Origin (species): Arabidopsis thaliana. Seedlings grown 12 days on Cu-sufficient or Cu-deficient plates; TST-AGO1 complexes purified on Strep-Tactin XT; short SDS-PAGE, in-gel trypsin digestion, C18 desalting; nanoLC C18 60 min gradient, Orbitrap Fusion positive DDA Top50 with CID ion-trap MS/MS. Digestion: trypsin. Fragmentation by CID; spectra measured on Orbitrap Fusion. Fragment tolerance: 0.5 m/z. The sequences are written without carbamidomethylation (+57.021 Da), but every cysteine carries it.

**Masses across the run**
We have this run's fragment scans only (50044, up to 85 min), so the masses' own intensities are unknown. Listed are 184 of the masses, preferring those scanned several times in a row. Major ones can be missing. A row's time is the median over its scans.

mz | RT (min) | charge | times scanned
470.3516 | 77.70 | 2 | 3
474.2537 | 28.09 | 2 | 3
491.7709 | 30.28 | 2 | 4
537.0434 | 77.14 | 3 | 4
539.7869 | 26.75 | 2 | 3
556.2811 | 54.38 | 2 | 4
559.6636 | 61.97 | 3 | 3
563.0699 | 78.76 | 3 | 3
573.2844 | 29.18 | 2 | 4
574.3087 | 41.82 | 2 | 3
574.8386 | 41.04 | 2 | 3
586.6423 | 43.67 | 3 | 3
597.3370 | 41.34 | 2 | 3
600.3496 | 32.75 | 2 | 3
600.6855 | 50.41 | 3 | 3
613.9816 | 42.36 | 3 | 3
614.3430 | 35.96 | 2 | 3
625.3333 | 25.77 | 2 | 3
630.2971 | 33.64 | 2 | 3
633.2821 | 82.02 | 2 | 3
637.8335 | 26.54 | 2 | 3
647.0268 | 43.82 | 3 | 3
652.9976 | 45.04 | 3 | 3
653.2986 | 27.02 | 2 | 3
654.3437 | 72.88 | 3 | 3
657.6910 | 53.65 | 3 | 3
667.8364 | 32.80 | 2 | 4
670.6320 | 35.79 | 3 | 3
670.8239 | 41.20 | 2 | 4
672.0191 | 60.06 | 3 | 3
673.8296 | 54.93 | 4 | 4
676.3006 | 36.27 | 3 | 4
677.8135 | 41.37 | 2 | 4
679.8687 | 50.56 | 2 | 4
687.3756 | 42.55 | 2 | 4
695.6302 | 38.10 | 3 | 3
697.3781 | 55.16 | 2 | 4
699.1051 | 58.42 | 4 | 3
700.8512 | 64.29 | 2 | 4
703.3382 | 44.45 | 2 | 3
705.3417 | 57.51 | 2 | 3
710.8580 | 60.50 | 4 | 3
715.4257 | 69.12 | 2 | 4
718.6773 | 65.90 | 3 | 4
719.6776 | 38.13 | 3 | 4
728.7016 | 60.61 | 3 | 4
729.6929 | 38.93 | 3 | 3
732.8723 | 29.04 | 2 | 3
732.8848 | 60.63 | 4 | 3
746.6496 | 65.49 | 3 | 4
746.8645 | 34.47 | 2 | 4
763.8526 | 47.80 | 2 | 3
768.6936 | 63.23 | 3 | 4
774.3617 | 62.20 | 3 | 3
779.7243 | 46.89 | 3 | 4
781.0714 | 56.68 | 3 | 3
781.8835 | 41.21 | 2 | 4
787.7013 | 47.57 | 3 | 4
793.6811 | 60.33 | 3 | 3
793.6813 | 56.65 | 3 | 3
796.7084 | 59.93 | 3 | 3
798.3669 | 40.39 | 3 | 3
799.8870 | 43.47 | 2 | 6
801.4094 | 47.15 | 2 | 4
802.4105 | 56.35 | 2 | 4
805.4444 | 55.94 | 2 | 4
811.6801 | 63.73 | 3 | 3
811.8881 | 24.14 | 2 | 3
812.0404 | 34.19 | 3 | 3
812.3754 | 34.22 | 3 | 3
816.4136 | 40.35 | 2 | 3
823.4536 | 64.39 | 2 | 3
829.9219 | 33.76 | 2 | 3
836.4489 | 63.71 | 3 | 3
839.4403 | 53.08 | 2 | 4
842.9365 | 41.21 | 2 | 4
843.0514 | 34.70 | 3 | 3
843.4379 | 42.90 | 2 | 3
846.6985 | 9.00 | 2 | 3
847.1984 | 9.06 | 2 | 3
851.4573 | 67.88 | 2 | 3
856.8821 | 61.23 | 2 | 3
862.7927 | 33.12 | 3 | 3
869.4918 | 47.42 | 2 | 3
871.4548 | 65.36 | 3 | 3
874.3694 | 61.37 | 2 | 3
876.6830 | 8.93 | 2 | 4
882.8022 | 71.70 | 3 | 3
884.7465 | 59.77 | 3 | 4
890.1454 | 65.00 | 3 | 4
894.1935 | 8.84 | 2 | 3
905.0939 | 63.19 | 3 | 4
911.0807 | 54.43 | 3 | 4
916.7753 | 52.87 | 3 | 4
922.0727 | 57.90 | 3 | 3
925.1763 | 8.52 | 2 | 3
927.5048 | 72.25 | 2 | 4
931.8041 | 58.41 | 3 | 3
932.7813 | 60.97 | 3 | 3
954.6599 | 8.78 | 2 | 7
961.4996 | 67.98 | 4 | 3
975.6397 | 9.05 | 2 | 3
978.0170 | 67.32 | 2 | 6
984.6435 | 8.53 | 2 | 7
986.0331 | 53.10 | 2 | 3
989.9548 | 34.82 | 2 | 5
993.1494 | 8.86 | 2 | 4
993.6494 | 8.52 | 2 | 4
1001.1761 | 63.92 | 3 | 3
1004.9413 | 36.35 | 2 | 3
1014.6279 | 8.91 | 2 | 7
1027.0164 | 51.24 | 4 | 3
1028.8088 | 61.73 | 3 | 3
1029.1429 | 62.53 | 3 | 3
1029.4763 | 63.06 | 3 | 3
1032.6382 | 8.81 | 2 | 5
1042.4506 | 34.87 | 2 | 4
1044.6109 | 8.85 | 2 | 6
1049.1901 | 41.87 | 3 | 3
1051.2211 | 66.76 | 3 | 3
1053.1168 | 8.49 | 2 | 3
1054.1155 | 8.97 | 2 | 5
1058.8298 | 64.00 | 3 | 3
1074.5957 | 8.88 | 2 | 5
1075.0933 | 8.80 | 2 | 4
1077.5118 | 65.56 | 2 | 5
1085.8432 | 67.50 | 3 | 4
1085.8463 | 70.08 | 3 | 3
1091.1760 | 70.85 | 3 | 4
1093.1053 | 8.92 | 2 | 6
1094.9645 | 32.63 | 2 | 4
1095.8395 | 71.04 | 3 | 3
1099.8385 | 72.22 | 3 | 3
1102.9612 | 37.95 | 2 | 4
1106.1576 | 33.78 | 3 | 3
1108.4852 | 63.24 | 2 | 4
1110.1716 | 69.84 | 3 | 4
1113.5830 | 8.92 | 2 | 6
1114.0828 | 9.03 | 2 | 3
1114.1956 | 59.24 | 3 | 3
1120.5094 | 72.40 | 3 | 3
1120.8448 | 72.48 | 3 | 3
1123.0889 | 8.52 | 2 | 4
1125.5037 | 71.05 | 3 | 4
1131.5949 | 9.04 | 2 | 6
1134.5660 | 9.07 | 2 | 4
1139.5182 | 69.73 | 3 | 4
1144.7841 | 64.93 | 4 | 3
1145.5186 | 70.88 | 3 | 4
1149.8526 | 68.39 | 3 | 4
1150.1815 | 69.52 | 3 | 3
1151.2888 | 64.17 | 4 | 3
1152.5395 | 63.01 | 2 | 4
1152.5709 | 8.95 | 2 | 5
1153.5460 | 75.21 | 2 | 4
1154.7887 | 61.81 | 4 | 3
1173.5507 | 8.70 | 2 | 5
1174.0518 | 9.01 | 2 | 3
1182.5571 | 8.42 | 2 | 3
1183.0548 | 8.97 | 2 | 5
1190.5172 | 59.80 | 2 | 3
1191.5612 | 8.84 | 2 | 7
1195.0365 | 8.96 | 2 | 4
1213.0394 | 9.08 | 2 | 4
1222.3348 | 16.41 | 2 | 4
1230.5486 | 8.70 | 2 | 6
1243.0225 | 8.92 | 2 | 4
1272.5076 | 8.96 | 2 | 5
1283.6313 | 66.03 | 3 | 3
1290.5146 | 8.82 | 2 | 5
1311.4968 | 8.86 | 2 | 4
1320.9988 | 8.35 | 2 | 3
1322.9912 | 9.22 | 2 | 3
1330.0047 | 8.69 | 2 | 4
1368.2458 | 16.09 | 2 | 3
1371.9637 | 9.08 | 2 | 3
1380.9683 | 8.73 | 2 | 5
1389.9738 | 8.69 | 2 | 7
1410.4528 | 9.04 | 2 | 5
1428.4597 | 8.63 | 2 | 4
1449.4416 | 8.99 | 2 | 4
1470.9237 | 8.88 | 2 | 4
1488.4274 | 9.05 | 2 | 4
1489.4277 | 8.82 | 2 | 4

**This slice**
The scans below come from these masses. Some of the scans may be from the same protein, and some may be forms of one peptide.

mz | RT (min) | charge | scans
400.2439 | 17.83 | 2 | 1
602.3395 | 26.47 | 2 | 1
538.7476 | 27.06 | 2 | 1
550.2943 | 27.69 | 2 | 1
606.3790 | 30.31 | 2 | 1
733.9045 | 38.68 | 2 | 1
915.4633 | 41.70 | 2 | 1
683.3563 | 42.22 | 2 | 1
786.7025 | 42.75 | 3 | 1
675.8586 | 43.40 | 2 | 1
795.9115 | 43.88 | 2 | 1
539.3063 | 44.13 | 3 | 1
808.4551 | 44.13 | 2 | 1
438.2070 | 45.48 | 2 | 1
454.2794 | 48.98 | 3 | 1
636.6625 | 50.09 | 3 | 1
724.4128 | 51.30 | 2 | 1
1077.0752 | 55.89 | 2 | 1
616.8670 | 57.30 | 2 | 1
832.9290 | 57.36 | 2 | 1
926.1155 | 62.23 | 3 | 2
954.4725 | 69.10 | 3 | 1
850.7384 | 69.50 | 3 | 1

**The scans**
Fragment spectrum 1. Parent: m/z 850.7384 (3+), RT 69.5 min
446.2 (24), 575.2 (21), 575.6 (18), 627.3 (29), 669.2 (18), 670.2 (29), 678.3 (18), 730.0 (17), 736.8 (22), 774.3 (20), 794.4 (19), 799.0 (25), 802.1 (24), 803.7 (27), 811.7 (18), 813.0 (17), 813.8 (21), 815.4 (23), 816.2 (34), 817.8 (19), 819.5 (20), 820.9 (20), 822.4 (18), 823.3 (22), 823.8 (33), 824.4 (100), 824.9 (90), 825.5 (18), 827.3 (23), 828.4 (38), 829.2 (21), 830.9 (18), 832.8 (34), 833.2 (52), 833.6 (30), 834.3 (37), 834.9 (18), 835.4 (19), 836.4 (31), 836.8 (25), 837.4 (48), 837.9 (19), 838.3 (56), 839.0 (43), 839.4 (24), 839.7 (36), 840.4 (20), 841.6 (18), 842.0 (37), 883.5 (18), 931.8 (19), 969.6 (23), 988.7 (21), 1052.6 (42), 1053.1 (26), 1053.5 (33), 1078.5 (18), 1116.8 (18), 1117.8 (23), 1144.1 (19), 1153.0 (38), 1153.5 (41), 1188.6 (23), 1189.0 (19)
Fragment ions: nothing assigned
Candidate: not identified

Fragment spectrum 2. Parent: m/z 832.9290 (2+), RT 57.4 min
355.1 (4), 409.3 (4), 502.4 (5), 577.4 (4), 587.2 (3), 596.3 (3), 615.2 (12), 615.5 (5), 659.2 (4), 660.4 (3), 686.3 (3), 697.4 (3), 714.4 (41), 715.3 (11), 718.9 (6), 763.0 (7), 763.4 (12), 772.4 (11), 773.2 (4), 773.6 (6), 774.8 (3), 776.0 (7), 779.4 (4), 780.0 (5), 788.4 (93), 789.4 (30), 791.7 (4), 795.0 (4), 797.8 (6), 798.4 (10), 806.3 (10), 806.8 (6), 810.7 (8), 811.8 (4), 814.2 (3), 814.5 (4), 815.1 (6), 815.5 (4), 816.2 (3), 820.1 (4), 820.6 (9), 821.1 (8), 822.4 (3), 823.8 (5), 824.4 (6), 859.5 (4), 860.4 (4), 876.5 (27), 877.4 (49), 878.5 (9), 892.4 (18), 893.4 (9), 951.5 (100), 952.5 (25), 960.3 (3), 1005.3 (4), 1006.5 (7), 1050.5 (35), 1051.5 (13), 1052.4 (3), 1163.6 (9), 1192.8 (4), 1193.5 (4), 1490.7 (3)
Fragment ions: 409.3 y3 +AYR, 577.4 y5 +PA, 788.4 y7 +PN, 951.5 y8 +Y, 1050.5 y9 +V, 1163.6 y10 +L, 615.2 b5, 714.4 b6 +V, 877.4 b7 +Y, 1490.7 b13, 697.4 b6-NH3, 859.5 b7-H2O, 860.4 b7-NH3, 587.2 a5, 686.3 a6, 715.3 b6 iso1, 789.4 y7 iso1, 878.5 b7 iso1, 952.5 y8 iso1, 1051.5 y9 iso1
Candidate: LMEQLVYPNPAAYR (confidence 99%)
Protein: Acetyl-CoA carboxylase 1 (ACC1, Q38970) (or a close relative)

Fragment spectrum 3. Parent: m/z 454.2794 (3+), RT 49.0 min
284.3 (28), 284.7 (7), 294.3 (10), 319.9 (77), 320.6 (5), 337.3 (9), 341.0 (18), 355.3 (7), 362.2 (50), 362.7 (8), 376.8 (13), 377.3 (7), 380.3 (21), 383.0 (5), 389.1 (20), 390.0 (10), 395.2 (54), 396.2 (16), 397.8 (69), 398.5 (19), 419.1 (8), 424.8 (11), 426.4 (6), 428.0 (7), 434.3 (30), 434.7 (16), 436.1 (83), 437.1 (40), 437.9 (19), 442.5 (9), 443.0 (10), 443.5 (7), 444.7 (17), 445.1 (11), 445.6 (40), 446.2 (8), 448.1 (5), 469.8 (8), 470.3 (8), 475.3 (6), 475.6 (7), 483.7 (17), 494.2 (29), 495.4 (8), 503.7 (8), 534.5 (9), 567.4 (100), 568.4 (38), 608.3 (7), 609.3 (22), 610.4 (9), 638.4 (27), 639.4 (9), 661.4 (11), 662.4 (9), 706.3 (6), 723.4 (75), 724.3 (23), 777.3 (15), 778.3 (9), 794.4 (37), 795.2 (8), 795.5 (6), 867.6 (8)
Fragment ions: 294.3 y2 +FK, 395.2 y3 +T, 494.2 y4 +V, 609.3 y5 +D, 723.4 y6 +N, 362.2 y6 2+, 794.4 y7 +A, 397.8 y7 2+, 503.7 y9 2+ +VI, 355.3 b3 +KLL, 567.4 b5 +VI, 284.3 b5 2+, 638.4 b6 +A, 319.9 b6 2+, 376.8 b7 2+ +N, 867.6 b8 +D, 434.3 b8 2+, 483.7 b9 2+ +V, 534.5 b10 2+ +T, 706.3 y6-NH3, 777.3 y7-NH3, 396.2 y3 iso1, 495.4 y4 iso1, 568.4 b5 iso1, 610.4 y5 iso1, 639.4 b6 iso1, 724.3 y6 iso1, 778.3 y7-NH3 iso1
Candidate: KLLVIANDVTFK (confidence 50%); KLLIVANDVTFK (confidence 45%)
More than one sequence is compatible with the scan.
Protein: Acetyl-CoA carboxylase 1 (ACC1, Q38970), if the peptide is right

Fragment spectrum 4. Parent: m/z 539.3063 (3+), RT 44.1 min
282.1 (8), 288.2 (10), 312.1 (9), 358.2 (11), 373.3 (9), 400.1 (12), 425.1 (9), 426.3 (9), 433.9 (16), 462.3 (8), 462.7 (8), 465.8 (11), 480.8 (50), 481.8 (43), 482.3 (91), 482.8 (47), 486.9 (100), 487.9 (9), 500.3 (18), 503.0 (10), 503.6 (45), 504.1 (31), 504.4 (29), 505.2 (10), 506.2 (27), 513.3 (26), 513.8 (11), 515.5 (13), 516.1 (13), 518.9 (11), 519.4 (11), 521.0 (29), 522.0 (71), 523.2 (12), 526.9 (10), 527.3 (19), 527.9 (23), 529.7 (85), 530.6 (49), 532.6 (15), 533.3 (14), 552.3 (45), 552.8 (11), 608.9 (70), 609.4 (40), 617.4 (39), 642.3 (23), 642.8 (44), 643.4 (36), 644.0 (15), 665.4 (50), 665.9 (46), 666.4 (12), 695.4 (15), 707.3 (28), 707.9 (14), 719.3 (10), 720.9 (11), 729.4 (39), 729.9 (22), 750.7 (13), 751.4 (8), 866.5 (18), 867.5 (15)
Fragment ions: 288.2 y2 +LR, 504.1 y4 +SE, 617.4 y5 +L, 552.3 y9 2+, 608.9 y10 2+ +L, 665.9 y11 2+ +L, 729.4 y12 2+ +Q, 486.9 y12 3+, 513.3 b5, 642.3 b6 +E, 500.3 b9 2+ +QTK
Candidate: ASQLLEQTKLSELR (confidence 99%)
Protein: Acetyl-CoA carboxylase 1 (ACC1, Q38970)

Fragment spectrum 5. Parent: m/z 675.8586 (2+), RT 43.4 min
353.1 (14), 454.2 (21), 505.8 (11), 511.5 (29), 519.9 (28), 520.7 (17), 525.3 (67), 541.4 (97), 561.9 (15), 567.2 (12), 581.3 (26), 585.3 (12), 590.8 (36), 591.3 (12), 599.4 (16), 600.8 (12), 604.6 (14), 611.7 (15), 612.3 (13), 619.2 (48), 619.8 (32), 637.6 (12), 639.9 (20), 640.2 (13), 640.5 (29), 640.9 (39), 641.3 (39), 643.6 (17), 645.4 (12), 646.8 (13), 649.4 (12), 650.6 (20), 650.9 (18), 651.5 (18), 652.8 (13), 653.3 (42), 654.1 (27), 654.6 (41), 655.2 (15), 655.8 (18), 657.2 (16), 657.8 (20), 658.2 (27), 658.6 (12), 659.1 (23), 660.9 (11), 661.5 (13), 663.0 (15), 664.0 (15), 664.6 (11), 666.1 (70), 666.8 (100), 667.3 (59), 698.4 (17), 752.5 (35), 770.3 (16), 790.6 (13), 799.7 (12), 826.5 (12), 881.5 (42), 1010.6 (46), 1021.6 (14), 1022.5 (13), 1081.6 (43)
Fragment ions: 454.2 y3 +CFK, 525.3 y4 +A, 653.3 y5 +K, 752.5 y6 +V, 881.5 y7 +E, 1010.6 y8 +E, 505.8 y8 2+, 1081.6 y9 +A, 541.4 y9 2+, 590.8 y10 2+ +V, 619.2 y11 2+ +G, 599.4 b6, 698.4 b7 +V, 826.5 b8 +K, 581.3 b6-H2O, 666.8 p-H2O 2+
Candidate: LGVAEEVKACFK (confidence 99%)
Protein: Acetyl-CoA carboxylase 1 (ACC1, Q38970) (or a close relative)

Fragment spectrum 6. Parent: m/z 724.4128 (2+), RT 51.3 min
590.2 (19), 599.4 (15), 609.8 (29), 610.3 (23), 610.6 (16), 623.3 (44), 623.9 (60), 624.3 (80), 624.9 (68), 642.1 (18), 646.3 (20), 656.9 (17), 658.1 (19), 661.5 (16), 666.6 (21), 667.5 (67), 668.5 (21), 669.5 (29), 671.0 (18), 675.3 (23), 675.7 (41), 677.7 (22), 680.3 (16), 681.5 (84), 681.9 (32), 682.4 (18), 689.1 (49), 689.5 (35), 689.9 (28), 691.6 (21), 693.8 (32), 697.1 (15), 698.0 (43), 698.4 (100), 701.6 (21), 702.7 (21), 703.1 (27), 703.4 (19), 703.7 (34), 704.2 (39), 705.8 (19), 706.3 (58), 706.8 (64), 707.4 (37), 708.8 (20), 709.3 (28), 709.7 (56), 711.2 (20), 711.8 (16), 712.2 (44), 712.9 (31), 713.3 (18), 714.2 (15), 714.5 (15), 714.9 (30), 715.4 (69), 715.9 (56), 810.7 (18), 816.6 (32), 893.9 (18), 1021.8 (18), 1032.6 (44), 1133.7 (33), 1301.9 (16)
Fragment ions: 669.5 y6, 816.6 y7 +F, 1032.6 y9 +TD, 1133.7 y10 +T, 623.9 y11 2+ +L, 667.5 y12 2+ +S, 1301.9 b12, 715.4 p-H2O 2+
Candidate: NSLTTDFPAKLLK (confidence 99%)
Protein: Acetyl-CoA carboxylase 1 (ACC1, Q38970)

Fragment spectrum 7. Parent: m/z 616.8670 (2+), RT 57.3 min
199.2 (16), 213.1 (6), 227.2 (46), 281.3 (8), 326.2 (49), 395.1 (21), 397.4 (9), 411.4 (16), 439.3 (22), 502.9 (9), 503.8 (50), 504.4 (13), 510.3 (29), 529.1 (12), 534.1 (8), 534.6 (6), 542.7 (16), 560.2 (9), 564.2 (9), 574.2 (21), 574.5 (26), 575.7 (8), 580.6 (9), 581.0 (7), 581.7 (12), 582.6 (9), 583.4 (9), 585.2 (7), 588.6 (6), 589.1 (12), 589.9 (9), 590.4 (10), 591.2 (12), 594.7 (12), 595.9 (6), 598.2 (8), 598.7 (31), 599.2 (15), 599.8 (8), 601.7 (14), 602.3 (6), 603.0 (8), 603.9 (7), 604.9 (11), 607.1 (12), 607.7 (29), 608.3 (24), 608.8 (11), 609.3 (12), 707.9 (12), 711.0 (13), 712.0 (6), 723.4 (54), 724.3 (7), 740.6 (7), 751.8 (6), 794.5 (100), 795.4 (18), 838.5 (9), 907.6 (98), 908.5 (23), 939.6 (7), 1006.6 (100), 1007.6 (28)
Fragment ions: 395.1 y3 +TFK, 609.3 y5 +DV, 723.4 y6 +N, 794.5 y7 +A, 907.6 y8 +I, 1006.6 y9 +V, 503.8 y9 2+, 227.2 b2 +LL, 326.2 b3 +V, 439.3 b4 +I, 510.3 b5 +A, 838.5 b8 +NDV, 939.6 b9 +T, 199.2 a2, 411.4 a4, 724.3 y6 iso1, 795.4 y7 iso1, 908.5 y8 iso1, 1007.6 y9 iso1
Candidate: LLVIANDVTFK (confidence 99%)
Protein: Acetyl-CoA carboxylase 1 (ACC1, Q38970)

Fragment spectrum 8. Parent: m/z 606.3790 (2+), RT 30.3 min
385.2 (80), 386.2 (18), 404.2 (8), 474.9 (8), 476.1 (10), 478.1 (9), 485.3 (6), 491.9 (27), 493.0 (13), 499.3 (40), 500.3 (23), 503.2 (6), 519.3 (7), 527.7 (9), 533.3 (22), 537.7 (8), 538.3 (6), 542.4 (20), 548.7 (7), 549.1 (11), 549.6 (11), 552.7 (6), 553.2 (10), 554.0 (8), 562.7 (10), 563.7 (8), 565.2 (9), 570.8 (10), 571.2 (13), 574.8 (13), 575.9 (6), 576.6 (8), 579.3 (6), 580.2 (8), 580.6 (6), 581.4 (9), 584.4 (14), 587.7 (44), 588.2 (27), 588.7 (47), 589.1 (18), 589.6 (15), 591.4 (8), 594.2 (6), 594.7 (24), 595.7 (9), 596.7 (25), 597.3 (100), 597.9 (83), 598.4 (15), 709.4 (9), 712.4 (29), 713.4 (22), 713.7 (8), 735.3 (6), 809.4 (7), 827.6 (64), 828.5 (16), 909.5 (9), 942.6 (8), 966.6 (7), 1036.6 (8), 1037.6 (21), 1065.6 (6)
Fragment ions: 404.2 y4, 503.2 y5 +V, 827.6 y8 +PVK, 942.6 y9 +D, 385.2 b3 +RLD, 581.4 b5 +PV, 709.4 b6 +K, 909.5 b8 +VT, 966.6 b9 +G, 1065.6 b10 +V, 485.3 y5-H2O, 712.4 y7-H2O, 1037.6 y10-H2O or a10, 597.3 p-H2O 2+, 386.2 b3 iso1, 828.5 y8 iso1
Candidate: RLDPVKVTGVK (confidence 99%)
Protein: MD-2-related lipid-recognition domain-containing protein (AN1_LOCUS14714, A0A654FH82)

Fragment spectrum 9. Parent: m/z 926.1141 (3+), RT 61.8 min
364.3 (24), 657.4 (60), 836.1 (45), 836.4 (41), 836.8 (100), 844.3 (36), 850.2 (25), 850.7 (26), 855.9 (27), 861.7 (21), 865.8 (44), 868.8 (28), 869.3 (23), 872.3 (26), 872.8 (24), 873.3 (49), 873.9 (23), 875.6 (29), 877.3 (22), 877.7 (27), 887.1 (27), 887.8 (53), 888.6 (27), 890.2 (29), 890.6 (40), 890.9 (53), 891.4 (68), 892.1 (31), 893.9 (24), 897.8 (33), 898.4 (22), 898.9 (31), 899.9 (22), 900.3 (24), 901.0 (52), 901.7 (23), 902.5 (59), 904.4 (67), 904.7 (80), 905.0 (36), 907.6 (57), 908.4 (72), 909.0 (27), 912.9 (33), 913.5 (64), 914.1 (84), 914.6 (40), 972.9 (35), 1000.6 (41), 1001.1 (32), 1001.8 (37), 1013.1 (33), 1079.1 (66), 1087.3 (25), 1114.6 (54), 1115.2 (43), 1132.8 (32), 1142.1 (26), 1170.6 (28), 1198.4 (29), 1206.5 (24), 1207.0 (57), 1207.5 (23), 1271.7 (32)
Fragment ions: 657.4 y6, 1000.6 y9 +LDD, 913.5 y17 2+, 1079.1 y20 2+ +MQ(deam)A, 1114.6 y21 2+ +A, 1207.0 y23 2+ +GQ, 1271.7 y24 2+ +E, 877.3 y25 3+ +S, 364.3 b3 +M(ox)SE
Candidate: M(ox)SEGQAMQ(deam)AGELIANLDLDDPSAVRK (confidence 40%); M(ox)SEGQAMQAGELIAN(deam)LDLDDPSAVRK (confidence 35%); something unlisted (confidence 25%)
These differ only in where the modification sits.
Protein: Acetyl-CoA carboxylase 1 (ACC1, Q38970), if the peptide is right

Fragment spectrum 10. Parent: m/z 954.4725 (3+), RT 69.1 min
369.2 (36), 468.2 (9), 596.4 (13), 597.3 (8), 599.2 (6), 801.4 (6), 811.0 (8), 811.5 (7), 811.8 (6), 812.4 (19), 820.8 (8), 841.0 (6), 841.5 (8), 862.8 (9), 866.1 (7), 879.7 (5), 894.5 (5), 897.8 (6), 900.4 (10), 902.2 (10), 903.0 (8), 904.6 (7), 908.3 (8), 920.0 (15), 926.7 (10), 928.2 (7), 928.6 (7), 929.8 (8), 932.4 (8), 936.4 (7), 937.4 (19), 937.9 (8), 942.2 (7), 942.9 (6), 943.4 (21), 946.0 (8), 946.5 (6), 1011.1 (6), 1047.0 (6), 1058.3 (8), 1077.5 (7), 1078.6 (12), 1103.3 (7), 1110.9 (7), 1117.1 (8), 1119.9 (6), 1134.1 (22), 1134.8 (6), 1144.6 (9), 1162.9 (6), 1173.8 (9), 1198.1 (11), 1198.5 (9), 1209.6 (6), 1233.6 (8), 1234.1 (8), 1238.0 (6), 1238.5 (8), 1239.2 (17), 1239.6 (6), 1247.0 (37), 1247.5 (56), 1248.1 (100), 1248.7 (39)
Fragment ions: nothing assigned
Candidate: unassigned

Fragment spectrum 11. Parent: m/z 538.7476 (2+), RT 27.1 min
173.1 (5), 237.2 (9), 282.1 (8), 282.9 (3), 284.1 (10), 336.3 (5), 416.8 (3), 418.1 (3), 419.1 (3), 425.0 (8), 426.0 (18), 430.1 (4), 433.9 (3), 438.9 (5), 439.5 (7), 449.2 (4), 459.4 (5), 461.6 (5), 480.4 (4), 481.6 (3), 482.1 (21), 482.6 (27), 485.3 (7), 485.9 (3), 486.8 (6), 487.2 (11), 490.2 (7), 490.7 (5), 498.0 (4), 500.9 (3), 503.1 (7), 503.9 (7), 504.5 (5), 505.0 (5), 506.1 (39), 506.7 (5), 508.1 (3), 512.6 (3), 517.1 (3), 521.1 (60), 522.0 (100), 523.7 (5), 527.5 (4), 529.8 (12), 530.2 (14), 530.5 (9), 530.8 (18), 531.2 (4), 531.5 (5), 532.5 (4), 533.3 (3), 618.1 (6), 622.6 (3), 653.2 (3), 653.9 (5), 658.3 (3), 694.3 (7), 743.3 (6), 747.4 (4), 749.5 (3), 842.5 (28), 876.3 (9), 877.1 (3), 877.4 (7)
Fragment ions: 419.1 y3 +EDR, 490.2 y4 +A, 747.4 y6 +EQ, 876.3 y7 +E, 459.4 b4, 658.3 b6 +QA, 173.1 a2, 529.8 p-H2O 2+
Candidate: SLEEQAEDR (confidence 50%); something unlisted (confidence 50%)
Protein: At1g70770 (F15H11.2, Q9S791), if the peptide is right

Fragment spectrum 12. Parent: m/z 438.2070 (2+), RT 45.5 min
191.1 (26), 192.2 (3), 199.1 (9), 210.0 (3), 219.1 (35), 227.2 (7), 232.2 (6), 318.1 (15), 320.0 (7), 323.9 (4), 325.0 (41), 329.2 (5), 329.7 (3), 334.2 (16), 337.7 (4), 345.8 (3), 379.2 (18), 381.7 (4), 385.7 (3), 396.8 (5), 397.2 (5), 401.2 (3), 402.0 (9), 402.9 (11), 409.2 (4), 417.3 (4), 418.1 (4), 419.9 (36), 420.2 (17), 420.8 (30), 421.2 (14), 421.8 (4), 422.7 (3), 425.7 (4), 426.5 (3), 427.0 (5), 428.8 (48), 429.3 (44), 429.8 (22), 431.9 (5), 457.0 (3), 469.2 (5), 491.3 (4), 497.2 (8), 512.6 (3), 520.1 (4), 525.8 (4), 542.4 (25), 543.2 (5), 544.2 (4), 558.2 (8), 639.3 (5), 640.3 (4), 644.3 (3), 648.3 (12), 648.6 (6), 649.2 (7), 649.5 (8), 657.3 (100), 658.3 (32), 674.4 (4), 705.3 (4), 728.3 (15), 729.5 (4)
Fragment ions: 232.2 y2 +GR, 379.2 y3 +F, 542.4 y4 +Y, 657.3 y5 +D, 728.3 y6 +A, 219.1 b2 +FA, 334.2 b3 +D, 497.2 b4 +Y, 644.3 b5 +F, 639.3 y5-H2O, 191.1 a2, 428.8 p-H2O 2+, 543.2 y4 iso1, 658.3 y5 iso1, 729.5 y6 iso1
Candidate: FADYFGR (confidence 99%)
Protein: At1g70770 (F15H11.2, Q9S791)

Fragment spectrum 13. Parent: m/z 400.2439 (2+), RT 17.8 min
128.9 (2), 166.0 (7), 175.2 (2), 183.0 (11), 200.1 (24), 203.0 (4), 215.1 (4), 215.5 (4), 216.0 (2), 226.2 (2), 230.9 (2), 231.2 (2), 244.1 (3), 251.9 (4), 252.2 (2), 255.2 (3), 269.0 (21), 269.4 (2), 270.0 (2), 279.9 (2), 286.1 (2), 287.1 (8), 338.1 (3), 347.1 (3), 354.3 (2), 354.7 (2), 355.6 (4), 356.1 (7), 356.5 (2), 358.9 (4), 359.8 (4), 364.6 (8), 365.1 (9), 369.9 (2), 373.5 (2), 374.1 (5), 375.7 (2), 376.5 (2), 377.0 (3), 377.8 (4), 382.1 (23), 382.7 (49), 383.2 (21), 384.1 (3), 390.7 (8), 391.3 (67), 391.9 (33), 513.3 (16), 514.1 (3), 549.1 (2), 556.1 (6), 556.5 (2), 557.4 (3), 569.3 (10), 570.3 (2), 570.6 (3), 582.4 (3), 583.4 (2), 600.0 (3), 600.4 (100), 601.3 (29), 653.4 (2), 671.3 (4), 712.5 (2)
Fragment ions: 244.1 y2 +PK, 513.3 y4 +IR, 600.4 y5 +S, 365.1 y6 2+ +Q, 200.1 b2 +AQ, 287.1 b3 +S, 653.4 b6 +IRP, 226.2 y2-H2O, 582.4 y5-H2O, 183.0 b2-NH3, 269.0 b3-H2O, 391.3 p-H2O 2+, 514.1 y4 iso1, 601.3 y5 iso1
Candidate: AQSIRPK (confidence 95%)
Protein: Acetyl-CoA carboxylase 1 (ACC1, Q38970)

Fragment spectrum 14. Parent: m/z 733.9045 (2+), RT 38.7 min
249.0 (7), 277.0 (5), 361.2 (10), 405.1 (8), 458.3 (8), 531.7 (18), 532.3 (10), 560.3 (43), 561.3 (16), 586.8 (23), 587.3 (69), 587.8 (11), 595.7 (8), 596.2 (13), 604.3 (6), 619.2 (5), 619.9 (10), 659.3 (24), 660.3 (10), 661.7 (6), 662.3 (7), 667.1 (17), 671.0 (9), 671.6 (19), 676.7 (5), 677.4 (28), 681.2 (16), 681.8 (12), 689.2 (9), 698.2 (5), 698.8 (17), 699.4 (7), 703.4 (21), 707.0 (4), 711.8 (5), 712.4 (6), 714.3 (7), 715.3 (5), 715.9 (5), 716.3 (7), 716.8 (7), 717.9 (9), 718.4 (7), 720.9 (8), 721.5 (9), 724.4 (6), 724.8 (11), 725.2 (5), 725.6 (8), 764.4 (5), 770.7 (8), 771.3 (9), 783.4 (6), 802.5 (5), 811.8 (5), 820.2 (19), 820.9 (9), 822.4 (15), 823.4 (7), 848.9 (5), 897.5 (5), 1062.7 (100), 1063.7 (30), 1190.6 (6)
Fragment ions: 361.2 y3 +SVR, 604.3 y5 +KD, 703.4 y6 +V, 802.5 y7 +V, 1062.7 y9 +PY, 1190.6 y10 +Q, 677.4 y11 2+ +Y, 277.0 b2 +LY, 405.1 b3 +Q, 764.4 b6 +PYV, 458.3 y4-H2O, 587.3 y5-NH3 or y10-H2O 2+, 724.8 p-H2O 2+, 1063.7 y9 iso1
Candidate: LYQPYVVKDSVR (confidence 99%)
Protein: Acetyl-CoA carboxylase 1 (ACC1, Q38970)

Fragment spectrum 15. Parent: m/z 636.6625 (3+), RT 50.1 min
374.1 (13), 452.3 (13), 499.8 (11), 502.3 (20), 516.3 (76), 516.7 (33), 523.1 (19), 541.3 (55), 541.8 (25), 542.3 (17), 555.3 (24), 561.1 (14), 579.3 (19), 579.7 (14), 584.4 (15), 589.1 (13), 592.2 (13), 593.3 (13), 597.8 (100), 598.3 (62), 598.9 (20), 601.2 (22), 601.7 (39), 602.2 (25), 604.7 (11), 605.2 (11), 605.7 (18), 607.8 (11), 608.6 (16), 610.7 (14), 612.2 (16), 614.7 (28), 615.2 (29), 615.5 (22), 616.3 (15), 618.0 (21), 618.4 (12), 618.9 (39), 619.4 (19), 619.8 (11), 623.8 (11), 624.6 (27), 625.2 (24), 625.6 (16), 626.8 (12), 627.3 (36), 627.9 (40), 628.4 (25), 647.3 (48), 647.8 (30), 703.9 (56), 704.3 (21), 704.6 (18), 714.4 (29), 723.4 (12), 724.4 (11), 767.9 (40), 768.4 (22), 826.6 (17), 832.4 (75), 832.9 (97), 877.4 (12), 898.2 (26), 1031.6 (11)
Compared with scan 2, the neutral mass is about 243.12 Da heavier. The peaks in common include scan 2's b5, b6 and b7. Shifted by that mass: scan 2's y7 to 1031.6 (y9 here).
Fragment ions: 723.4 y6, 1031.6 y9 +PNP, 516.3 y9 2+, 597.8 y10 2+ +Y, 647.3 y11 2+ +V, 703.9 y12 2+ +L, 767.9 y13 2+ +Q, 832.9 y14 2+ +E, 898.2 y15 2+ +M, 374.1 b3 +LME, 502.3 b4 +Q, 615.2 b5 +L, 714.4 b6 +V, 877.4 b7 +Y
Candidate: LMEQLVYPNPAAYRDK (confidence 99%)
Protein: Acetyl-CoA carboxylase 1 (ACC1, Q38970)

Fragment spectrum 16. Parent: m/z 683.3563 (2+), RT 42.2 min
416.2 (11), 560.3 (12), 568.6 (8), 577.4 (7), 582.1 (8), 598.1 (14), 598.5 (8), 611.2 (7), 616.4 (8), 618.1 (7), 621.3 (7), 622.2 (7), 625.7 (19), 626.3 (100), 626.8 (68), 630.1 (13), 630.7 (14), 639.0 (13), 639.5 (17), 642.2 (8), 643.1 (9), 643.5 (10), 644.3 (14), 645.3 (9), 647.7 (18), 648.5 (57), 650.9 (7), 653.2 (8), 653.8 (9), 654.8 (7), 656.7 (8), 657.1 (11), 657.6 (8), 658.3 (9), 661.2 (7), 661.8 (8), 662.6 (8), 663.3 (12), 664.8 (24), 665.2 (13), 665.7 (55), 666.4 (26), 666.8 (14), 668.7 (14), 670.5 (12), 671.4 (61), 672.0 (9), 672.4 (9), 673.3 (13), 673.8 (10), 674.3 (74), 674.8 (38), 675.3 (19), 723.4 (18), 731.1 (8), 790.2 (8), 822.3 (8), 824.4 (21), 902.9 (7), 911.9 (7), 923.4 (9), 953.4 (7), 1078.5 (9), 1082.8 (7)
Fragment ions: 416.2 y3 +QLR, 666.4 y5 +SY, 723.4 y6 +G, 824.4 y7 +T, 953.4 y8 +E, 598.5 y10 2+ +IE, 643.5 b6, 1078.5 b10, 674.3 p-H2O 2+
Candidate: AVIEETGSYQLR (confidence 99%)
Protein: C2 domain-containing protein (At2g40815, A0A5S9X5V9)

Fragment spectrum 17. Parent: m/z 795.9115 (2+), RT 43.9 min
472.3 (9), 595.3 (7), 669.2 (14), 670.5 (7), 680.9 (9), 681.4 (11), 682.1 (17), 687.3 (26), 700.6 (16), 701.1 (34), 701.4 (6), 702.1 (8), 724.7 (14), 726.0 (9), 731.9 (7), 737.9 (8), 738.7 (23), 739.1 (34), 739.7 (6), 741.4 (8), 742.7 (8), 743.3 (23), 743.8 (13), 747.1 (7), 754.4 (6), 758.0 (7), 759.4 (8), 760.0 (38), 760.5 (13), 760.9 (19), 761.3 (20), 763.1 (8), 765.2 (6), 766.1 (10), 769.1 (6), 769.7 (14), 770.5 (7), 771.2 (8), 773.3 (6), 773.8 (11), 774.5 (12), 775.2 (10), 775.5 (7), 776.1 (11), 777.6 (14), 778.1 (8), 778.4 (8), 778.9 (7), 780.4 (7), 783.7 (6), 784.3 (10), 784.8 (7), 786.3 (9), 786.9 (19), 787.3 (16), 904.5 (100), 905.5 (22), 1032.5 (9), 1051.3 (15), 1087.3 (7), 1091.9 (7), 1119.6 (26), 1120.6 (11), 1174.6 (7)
Fragment ions: 904.5 y9, 1032.5 y10 +Q, 1119.6 y11 +S, 472.3 b5, 687.3 b7 +SQ, 784.3 b8 +P, 1174.6 b12, 670.5 b7-NH3, 786.9 p-H2O 2+, 905.5 y9 iso1, 1120.6 y11 iso1
Candidate: EASALSQPATFAQAAK (confidence 90%)
Protein: Protein GET1 (GET1, Q1H5D2)

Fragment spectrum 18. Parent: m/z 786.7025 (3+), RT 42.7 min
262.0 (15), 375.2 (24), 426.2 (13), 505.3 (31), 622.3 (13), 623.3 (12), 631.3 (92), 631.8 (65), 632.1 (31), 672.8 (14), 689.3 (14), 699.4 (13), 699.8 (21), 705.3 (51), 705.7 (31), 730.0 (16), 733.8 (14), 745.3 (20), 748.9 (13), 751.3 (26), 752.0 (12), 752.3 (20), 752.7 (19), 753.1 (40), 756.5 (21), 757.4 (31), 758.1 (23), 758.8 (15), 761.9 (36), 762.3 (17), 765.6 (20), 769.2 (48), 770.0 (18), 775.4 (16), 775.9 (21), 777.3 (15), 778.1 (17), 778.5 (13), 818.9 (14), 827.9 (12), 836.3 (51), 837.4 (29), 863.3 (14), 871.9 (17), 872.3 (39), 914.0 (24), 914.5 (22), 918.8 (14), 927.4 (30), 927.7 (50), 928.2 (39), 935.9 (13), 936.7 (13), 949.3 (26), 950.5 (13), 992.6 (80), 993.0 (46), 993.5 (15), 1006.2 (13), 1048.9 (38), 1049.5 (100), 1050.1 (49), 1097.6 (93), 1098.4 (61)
Fragment ions: 505.3 y4, 705.3 y6 +AE, 836.3 y7 +M, 949.3 y8 +L, 631.3 y11 2+ +PSK, 757.4 y13 2+ +HD, 872.3 y15 2+ +ND, 935.9 y16 2+ +Q, 992.6 y17 2+ +L, 1048.9 y18 2+ +L, 699.8 y18 3+, 262.0 b2 +TC, 375.2 b3 +L, 705.7 b12 2+, 761.9 b13 2+ +L, 827.9 b14 2+ +M, 927.7 b16 2+ +AE, 753.1 y19 3+ or b13-H2O 2+, 1097.6 b9 or b19-H2O 2+, 837.4 y7 iso1, 950.5 y8 iso1
Candidate: TCLLQNDHDPSKLMAETPCK (confidence 99%)
Protein: Acetyl-CoA carboxylase 1 (ACC1, Q38970) (or a close relative)

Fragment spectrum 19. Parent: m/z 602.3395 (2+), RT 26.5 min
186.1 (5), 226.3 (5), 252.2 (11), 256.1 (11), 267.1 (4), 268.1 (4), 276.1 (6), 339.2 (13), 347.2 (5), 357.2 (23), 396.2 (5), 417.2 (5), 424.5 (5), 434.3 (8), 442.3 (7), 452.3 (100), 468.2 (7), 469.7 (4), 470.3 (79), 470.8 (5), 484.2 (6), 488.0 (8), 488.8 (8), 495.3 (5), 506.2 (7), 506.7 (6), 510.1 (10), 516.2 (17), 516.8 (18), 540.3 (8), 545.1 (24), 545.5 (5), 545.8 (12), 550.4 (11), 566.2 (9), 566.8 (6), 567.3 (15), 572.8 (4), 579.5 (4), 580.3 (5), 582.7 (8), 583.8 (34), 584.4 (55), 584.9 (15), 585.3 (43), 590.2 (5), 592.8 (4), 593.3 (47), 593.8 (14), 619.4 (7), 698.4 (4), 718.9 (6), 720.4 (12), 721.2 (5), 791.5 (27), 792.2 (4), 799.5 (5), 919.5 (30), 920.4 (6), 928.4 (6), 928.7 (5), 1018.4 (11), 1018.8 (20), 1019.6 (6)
Fragment ions: 276.1 y2 +TR, 506.2 y4 +TE, 619.4 y5 +L, 720.4 y6 +T, 791.5 y7 +A, 919.5 y8 +Q, 1018.8 y9 +V, 510.1 y9 2+, 186.1 b2 +GK, 484.2 b5 +VQA, 698.4 b7 +TL, 799.5 b8 +T, 928.4 b9 +E, 267.1 b3-H2O, 567.3 b6-H2O, 593.3 p-H2O 2+, 721.2 y6 iso1, 920.4 y8 iso1, 1019.6 y9 iso1
Candidate: GKVQATLTETR (confidence 99%)
Protein: ER membrane protein complex subunit 7 homolog (At4g32130, Q8VY97)

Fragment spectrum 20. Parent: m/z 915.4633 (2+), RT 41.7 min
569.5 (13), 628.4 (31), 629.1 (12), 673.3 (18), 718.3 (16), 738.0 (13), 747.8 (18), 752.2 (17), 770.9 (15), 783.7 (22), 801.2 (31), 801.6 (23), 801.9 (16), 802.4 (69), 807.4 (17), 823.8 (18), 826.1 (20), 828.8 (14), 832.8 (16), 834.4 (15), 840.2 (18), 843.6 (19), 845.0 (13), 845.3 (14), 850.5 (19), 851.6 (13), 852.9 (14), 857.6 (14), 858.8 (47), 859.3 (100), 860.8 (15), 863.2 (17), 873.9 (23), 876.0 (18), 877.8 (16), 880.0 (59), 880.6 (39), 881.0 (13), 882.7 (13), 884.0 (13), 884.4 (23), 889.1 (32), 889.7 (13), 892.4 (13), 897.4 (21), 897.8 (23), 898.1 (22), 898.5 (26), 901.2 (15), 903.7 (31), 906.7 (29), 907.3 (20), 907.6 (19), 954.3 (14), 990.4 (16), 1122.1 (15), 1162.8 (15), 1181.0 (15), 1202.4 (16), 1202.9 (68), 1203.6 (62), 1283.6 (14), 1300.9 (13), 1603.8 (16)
Fragment ions: 673.3 y6, 802.4 y7 +E, 889.7 y8 +S, 990.4 y9 +T, 1202.9 y11 +PD, 801.9 y15 2+, 858.8 y16 2+ +I, 628.4 b6, 840.2 b8 +PD, 906.7 p-H2O 2+
Candidate: NIGLDDPDTSEKGLVEK (confidence 90%)
Protein: Acetyl-CoA carboxylase 1 (ACC1, Q38970)

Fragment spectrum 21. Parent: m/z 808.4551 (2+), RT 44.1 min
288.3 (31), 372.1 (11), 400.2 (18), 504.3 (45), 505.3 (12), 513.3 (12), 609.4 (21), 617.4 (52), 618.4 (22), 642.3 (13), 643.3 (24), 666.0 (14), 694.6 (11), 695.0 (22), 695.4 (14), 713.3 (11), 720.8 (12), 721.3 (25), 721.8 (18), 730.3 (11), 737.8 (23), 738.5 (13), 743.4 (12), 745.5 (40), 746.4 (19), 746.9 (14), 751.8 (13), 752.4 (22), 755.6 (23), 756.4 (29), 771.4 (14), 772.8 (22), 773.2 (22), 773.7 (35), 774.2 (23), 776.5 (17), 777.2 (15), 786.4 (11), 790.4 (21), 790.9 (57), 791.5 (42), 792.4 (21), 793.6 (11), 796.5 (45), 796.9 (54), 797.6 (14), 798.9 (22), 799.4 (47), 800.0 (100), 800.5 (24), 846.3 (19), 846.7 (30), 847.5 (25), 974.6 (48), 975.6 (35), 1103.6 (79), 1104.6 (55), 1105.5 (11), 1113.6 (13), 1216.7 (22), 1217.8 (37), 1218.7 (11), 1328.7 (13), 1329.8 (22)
Same neutral mass as scan 4, at another charge and at about the same time. The peaks in common include scan 4's b5, b6, y2, y4 and y5.
Fragment ions: 288.3 y2 +LR, 504.3 y4 +SE, 617.4 y5 +L, 745.5 y6 +K, 846.7 y7 +T, 974.6 y8 +Q, 1103.6 y9 +E, 1216.7 y10 +L, 1329.8 y11 +L, 773.2 y13 2+ +SQ, 400.2 b4, 513.3 b5 +L, 642.3 b6 +E, 1328.7 b12, 752.4 b7-H2O, 799.4 p-H2O 2+, 505.3 y4 iso1, 618.4 y5 iso1, 746.4 y6 iso1, 975.6 y8 iso1, 1104.6 y9 iso1
Candidate: ASQLLEQTKLSELR (confidence 99%)
Protein: Acetyl-CoA carboxylase 1 (ACC1, Q38970)

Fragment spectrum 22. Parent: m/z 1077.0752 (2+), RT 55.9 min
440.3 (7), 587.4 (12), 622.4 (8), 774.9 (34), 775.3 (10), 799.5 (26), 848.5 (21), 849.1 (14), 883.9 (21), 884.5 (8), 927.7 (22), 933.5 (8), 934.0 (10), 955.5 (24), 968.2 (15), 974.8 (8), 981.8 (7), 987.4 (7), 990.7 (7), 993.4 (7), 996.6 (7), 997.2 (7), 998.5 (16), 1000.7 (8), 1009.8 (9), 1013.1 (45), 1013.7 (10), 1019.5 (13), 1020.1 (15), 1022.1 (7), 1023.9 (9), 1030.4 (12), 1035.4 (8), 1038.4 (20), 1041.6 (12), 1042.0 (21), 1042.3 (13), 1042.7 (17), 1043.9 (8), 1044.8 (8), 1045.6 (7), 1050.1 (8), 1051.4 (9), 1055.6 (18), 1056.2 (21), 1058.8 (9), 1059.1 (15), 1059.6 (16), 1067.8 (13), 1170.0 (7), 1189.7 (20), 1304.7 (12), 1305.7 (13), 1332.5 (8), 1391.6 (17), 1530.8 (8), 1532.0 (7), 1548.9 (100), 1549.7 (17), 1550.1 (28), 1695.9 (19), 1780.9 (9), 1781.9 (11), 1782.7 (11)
Fragment ions: 799.5 y7, 927.7 y8 +K, 1042.7 y9 +D, 1189.7 y10 +F, 1304.7 y11 +D, 1548.9 y13 +PF, 774.9 y13 2+, 1695.9 y14 +F, 848.5 y14 2+, 883.9 y15 2+ +A, 933.5 y16 2+ +V, 955.5 b17 2+, 1530.8 y13-H2O, 440.3 b5-H2O, 587.4 b6-H2O, 1043.9 y9 iso1, 1305.7 y11 iso1
Candidate: TSVVAFPFDFDKAQSIRPK (confidence 99%)
Protein: Acetyl-CoA carboxylase 1 (ACC1, Q38970)

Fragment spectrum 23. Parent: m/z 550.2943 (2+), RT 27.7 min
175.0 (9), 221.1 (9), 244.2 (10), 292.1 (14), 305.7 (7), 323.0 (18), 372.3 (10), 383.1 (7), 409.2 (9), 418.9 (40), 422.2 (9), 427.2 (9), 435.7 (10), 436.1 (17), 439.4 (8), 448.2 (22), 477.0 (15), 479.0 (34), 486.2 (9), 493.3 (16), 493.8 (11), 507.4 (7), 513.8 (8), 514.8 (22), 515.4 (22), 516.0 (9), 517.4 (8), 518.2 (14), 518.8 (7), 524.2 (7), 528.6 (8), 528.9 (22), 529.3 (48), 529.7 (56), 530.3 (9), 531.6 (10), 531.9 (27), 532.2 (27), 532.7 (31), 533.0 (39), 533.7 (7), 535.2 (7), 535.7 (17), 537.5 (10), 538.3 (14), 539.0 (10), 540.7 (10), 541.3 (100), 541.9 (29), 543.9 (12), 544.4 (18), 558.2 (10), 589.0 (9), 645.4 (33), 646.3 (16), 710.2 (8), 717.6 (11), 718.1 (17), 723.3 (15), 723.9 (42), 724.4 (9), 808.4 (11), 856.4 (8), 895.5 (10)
Fragment ions: 244.2 y2 +PK, 372.3 y3 +K, 558.2 y5 +SV, 645.4 y6 +S, 808.4 y7 +Y, 895.5 y8 +S, 448.2 y8 2+, 292.1 b3 +FGS, 856.4 b8, 524.2 b5-H2O, 710.2 b7-H2O, 427.2 a4, 541.3 p-H2O 2+, 646.3 y6 iso1
Candidate: FGSYSSVKPK (confidence 99%)
Protein: Probable galactinol--sucrose galactosyltransferase 6 (RFS6, Q8RX87)

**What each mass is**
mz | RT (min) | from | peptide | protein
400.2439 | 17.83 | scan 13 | AQSIRPK | ACC1
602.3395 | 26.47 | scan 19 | GKVQATLTETR | At4g32130
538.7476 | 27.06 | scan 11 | SLEEQAEDR (only a guess) | F15H11.2, if the peptide is right
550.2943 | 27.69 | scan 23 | FGSYSSVKPK | RFS6
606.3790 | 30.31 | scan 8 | RLDPVKVTGVK | MD-2-related lipid-recognition domain-containing protein (A0A654FH82)
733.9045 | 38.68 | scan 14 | LYQPYVVKDSVR | ACC1
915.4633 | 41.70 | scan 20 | NIGLDDPDTSEKGLVEK | ACC1
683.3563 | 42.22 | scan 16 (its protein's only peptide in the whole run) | AVIEETGSYQLR | C2 domain-containing protein (A0A5S9X5V9) (rests on one peptide)
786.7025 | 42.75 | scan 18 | TCLLQNDHDPSKLMAETPCK | ACC1 (or a close relative)
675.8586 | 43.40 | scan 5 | LGVAEEVKACFK | ACC1 (or a close relative)
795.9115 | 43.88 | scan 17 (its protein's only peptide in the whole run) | EASALSQPATFAQAAK | GET1 (rests on one peptide)
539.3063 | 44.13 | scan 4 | ASQLLEQTKLSELR | ACC1
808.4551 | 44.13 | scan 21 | ASQLLEQTKLSELR | ACC1
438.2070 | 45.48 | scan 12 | FADYFGR | F15H11.2
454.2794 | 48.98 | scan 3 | KLLVIANDVTFK (uncertain) | ACC1, if the peptide is right
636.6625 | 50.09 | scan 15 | LMEQLVYPNPAAYRDK | ACC1
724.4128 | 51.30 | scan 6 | NSLTTDFPAKLLK | ACC1
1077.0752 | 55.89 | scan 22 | TSVVAFPFDFDKAQSIRPK | ACC1
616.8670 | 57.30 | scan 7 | LLVIANDVTFK | ACC1
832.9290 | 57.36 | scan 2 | LMEQLVYPNPAAYR | ACC1 (or a close relative)
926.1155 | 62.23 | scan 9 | M(ox)SEGQAMQ(deam)AGELIANLDLDDPSAVRK (only a guess) | ACC1, if the peptide is right
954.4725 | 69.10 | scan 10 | unknown | -
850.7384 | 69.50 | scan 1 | unknown | -

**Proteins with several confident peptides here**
- Scans 2, 4, 5, 6, 7, 13, 14, 15, 18, 20, 21 and 22: 11 peptides of Acetyl-CoA carboxylase 1 (ACC1, Q38970). These scans cover residues 409-427, 667-686, 849-861, 962-977, 996-1009, 1079-1090, 1113-1129, 1595-1605 and 1642-1653 of its 2254 residues. 3 of the peptides could also come from a close relative. Scans 3 and 9 may belong here too.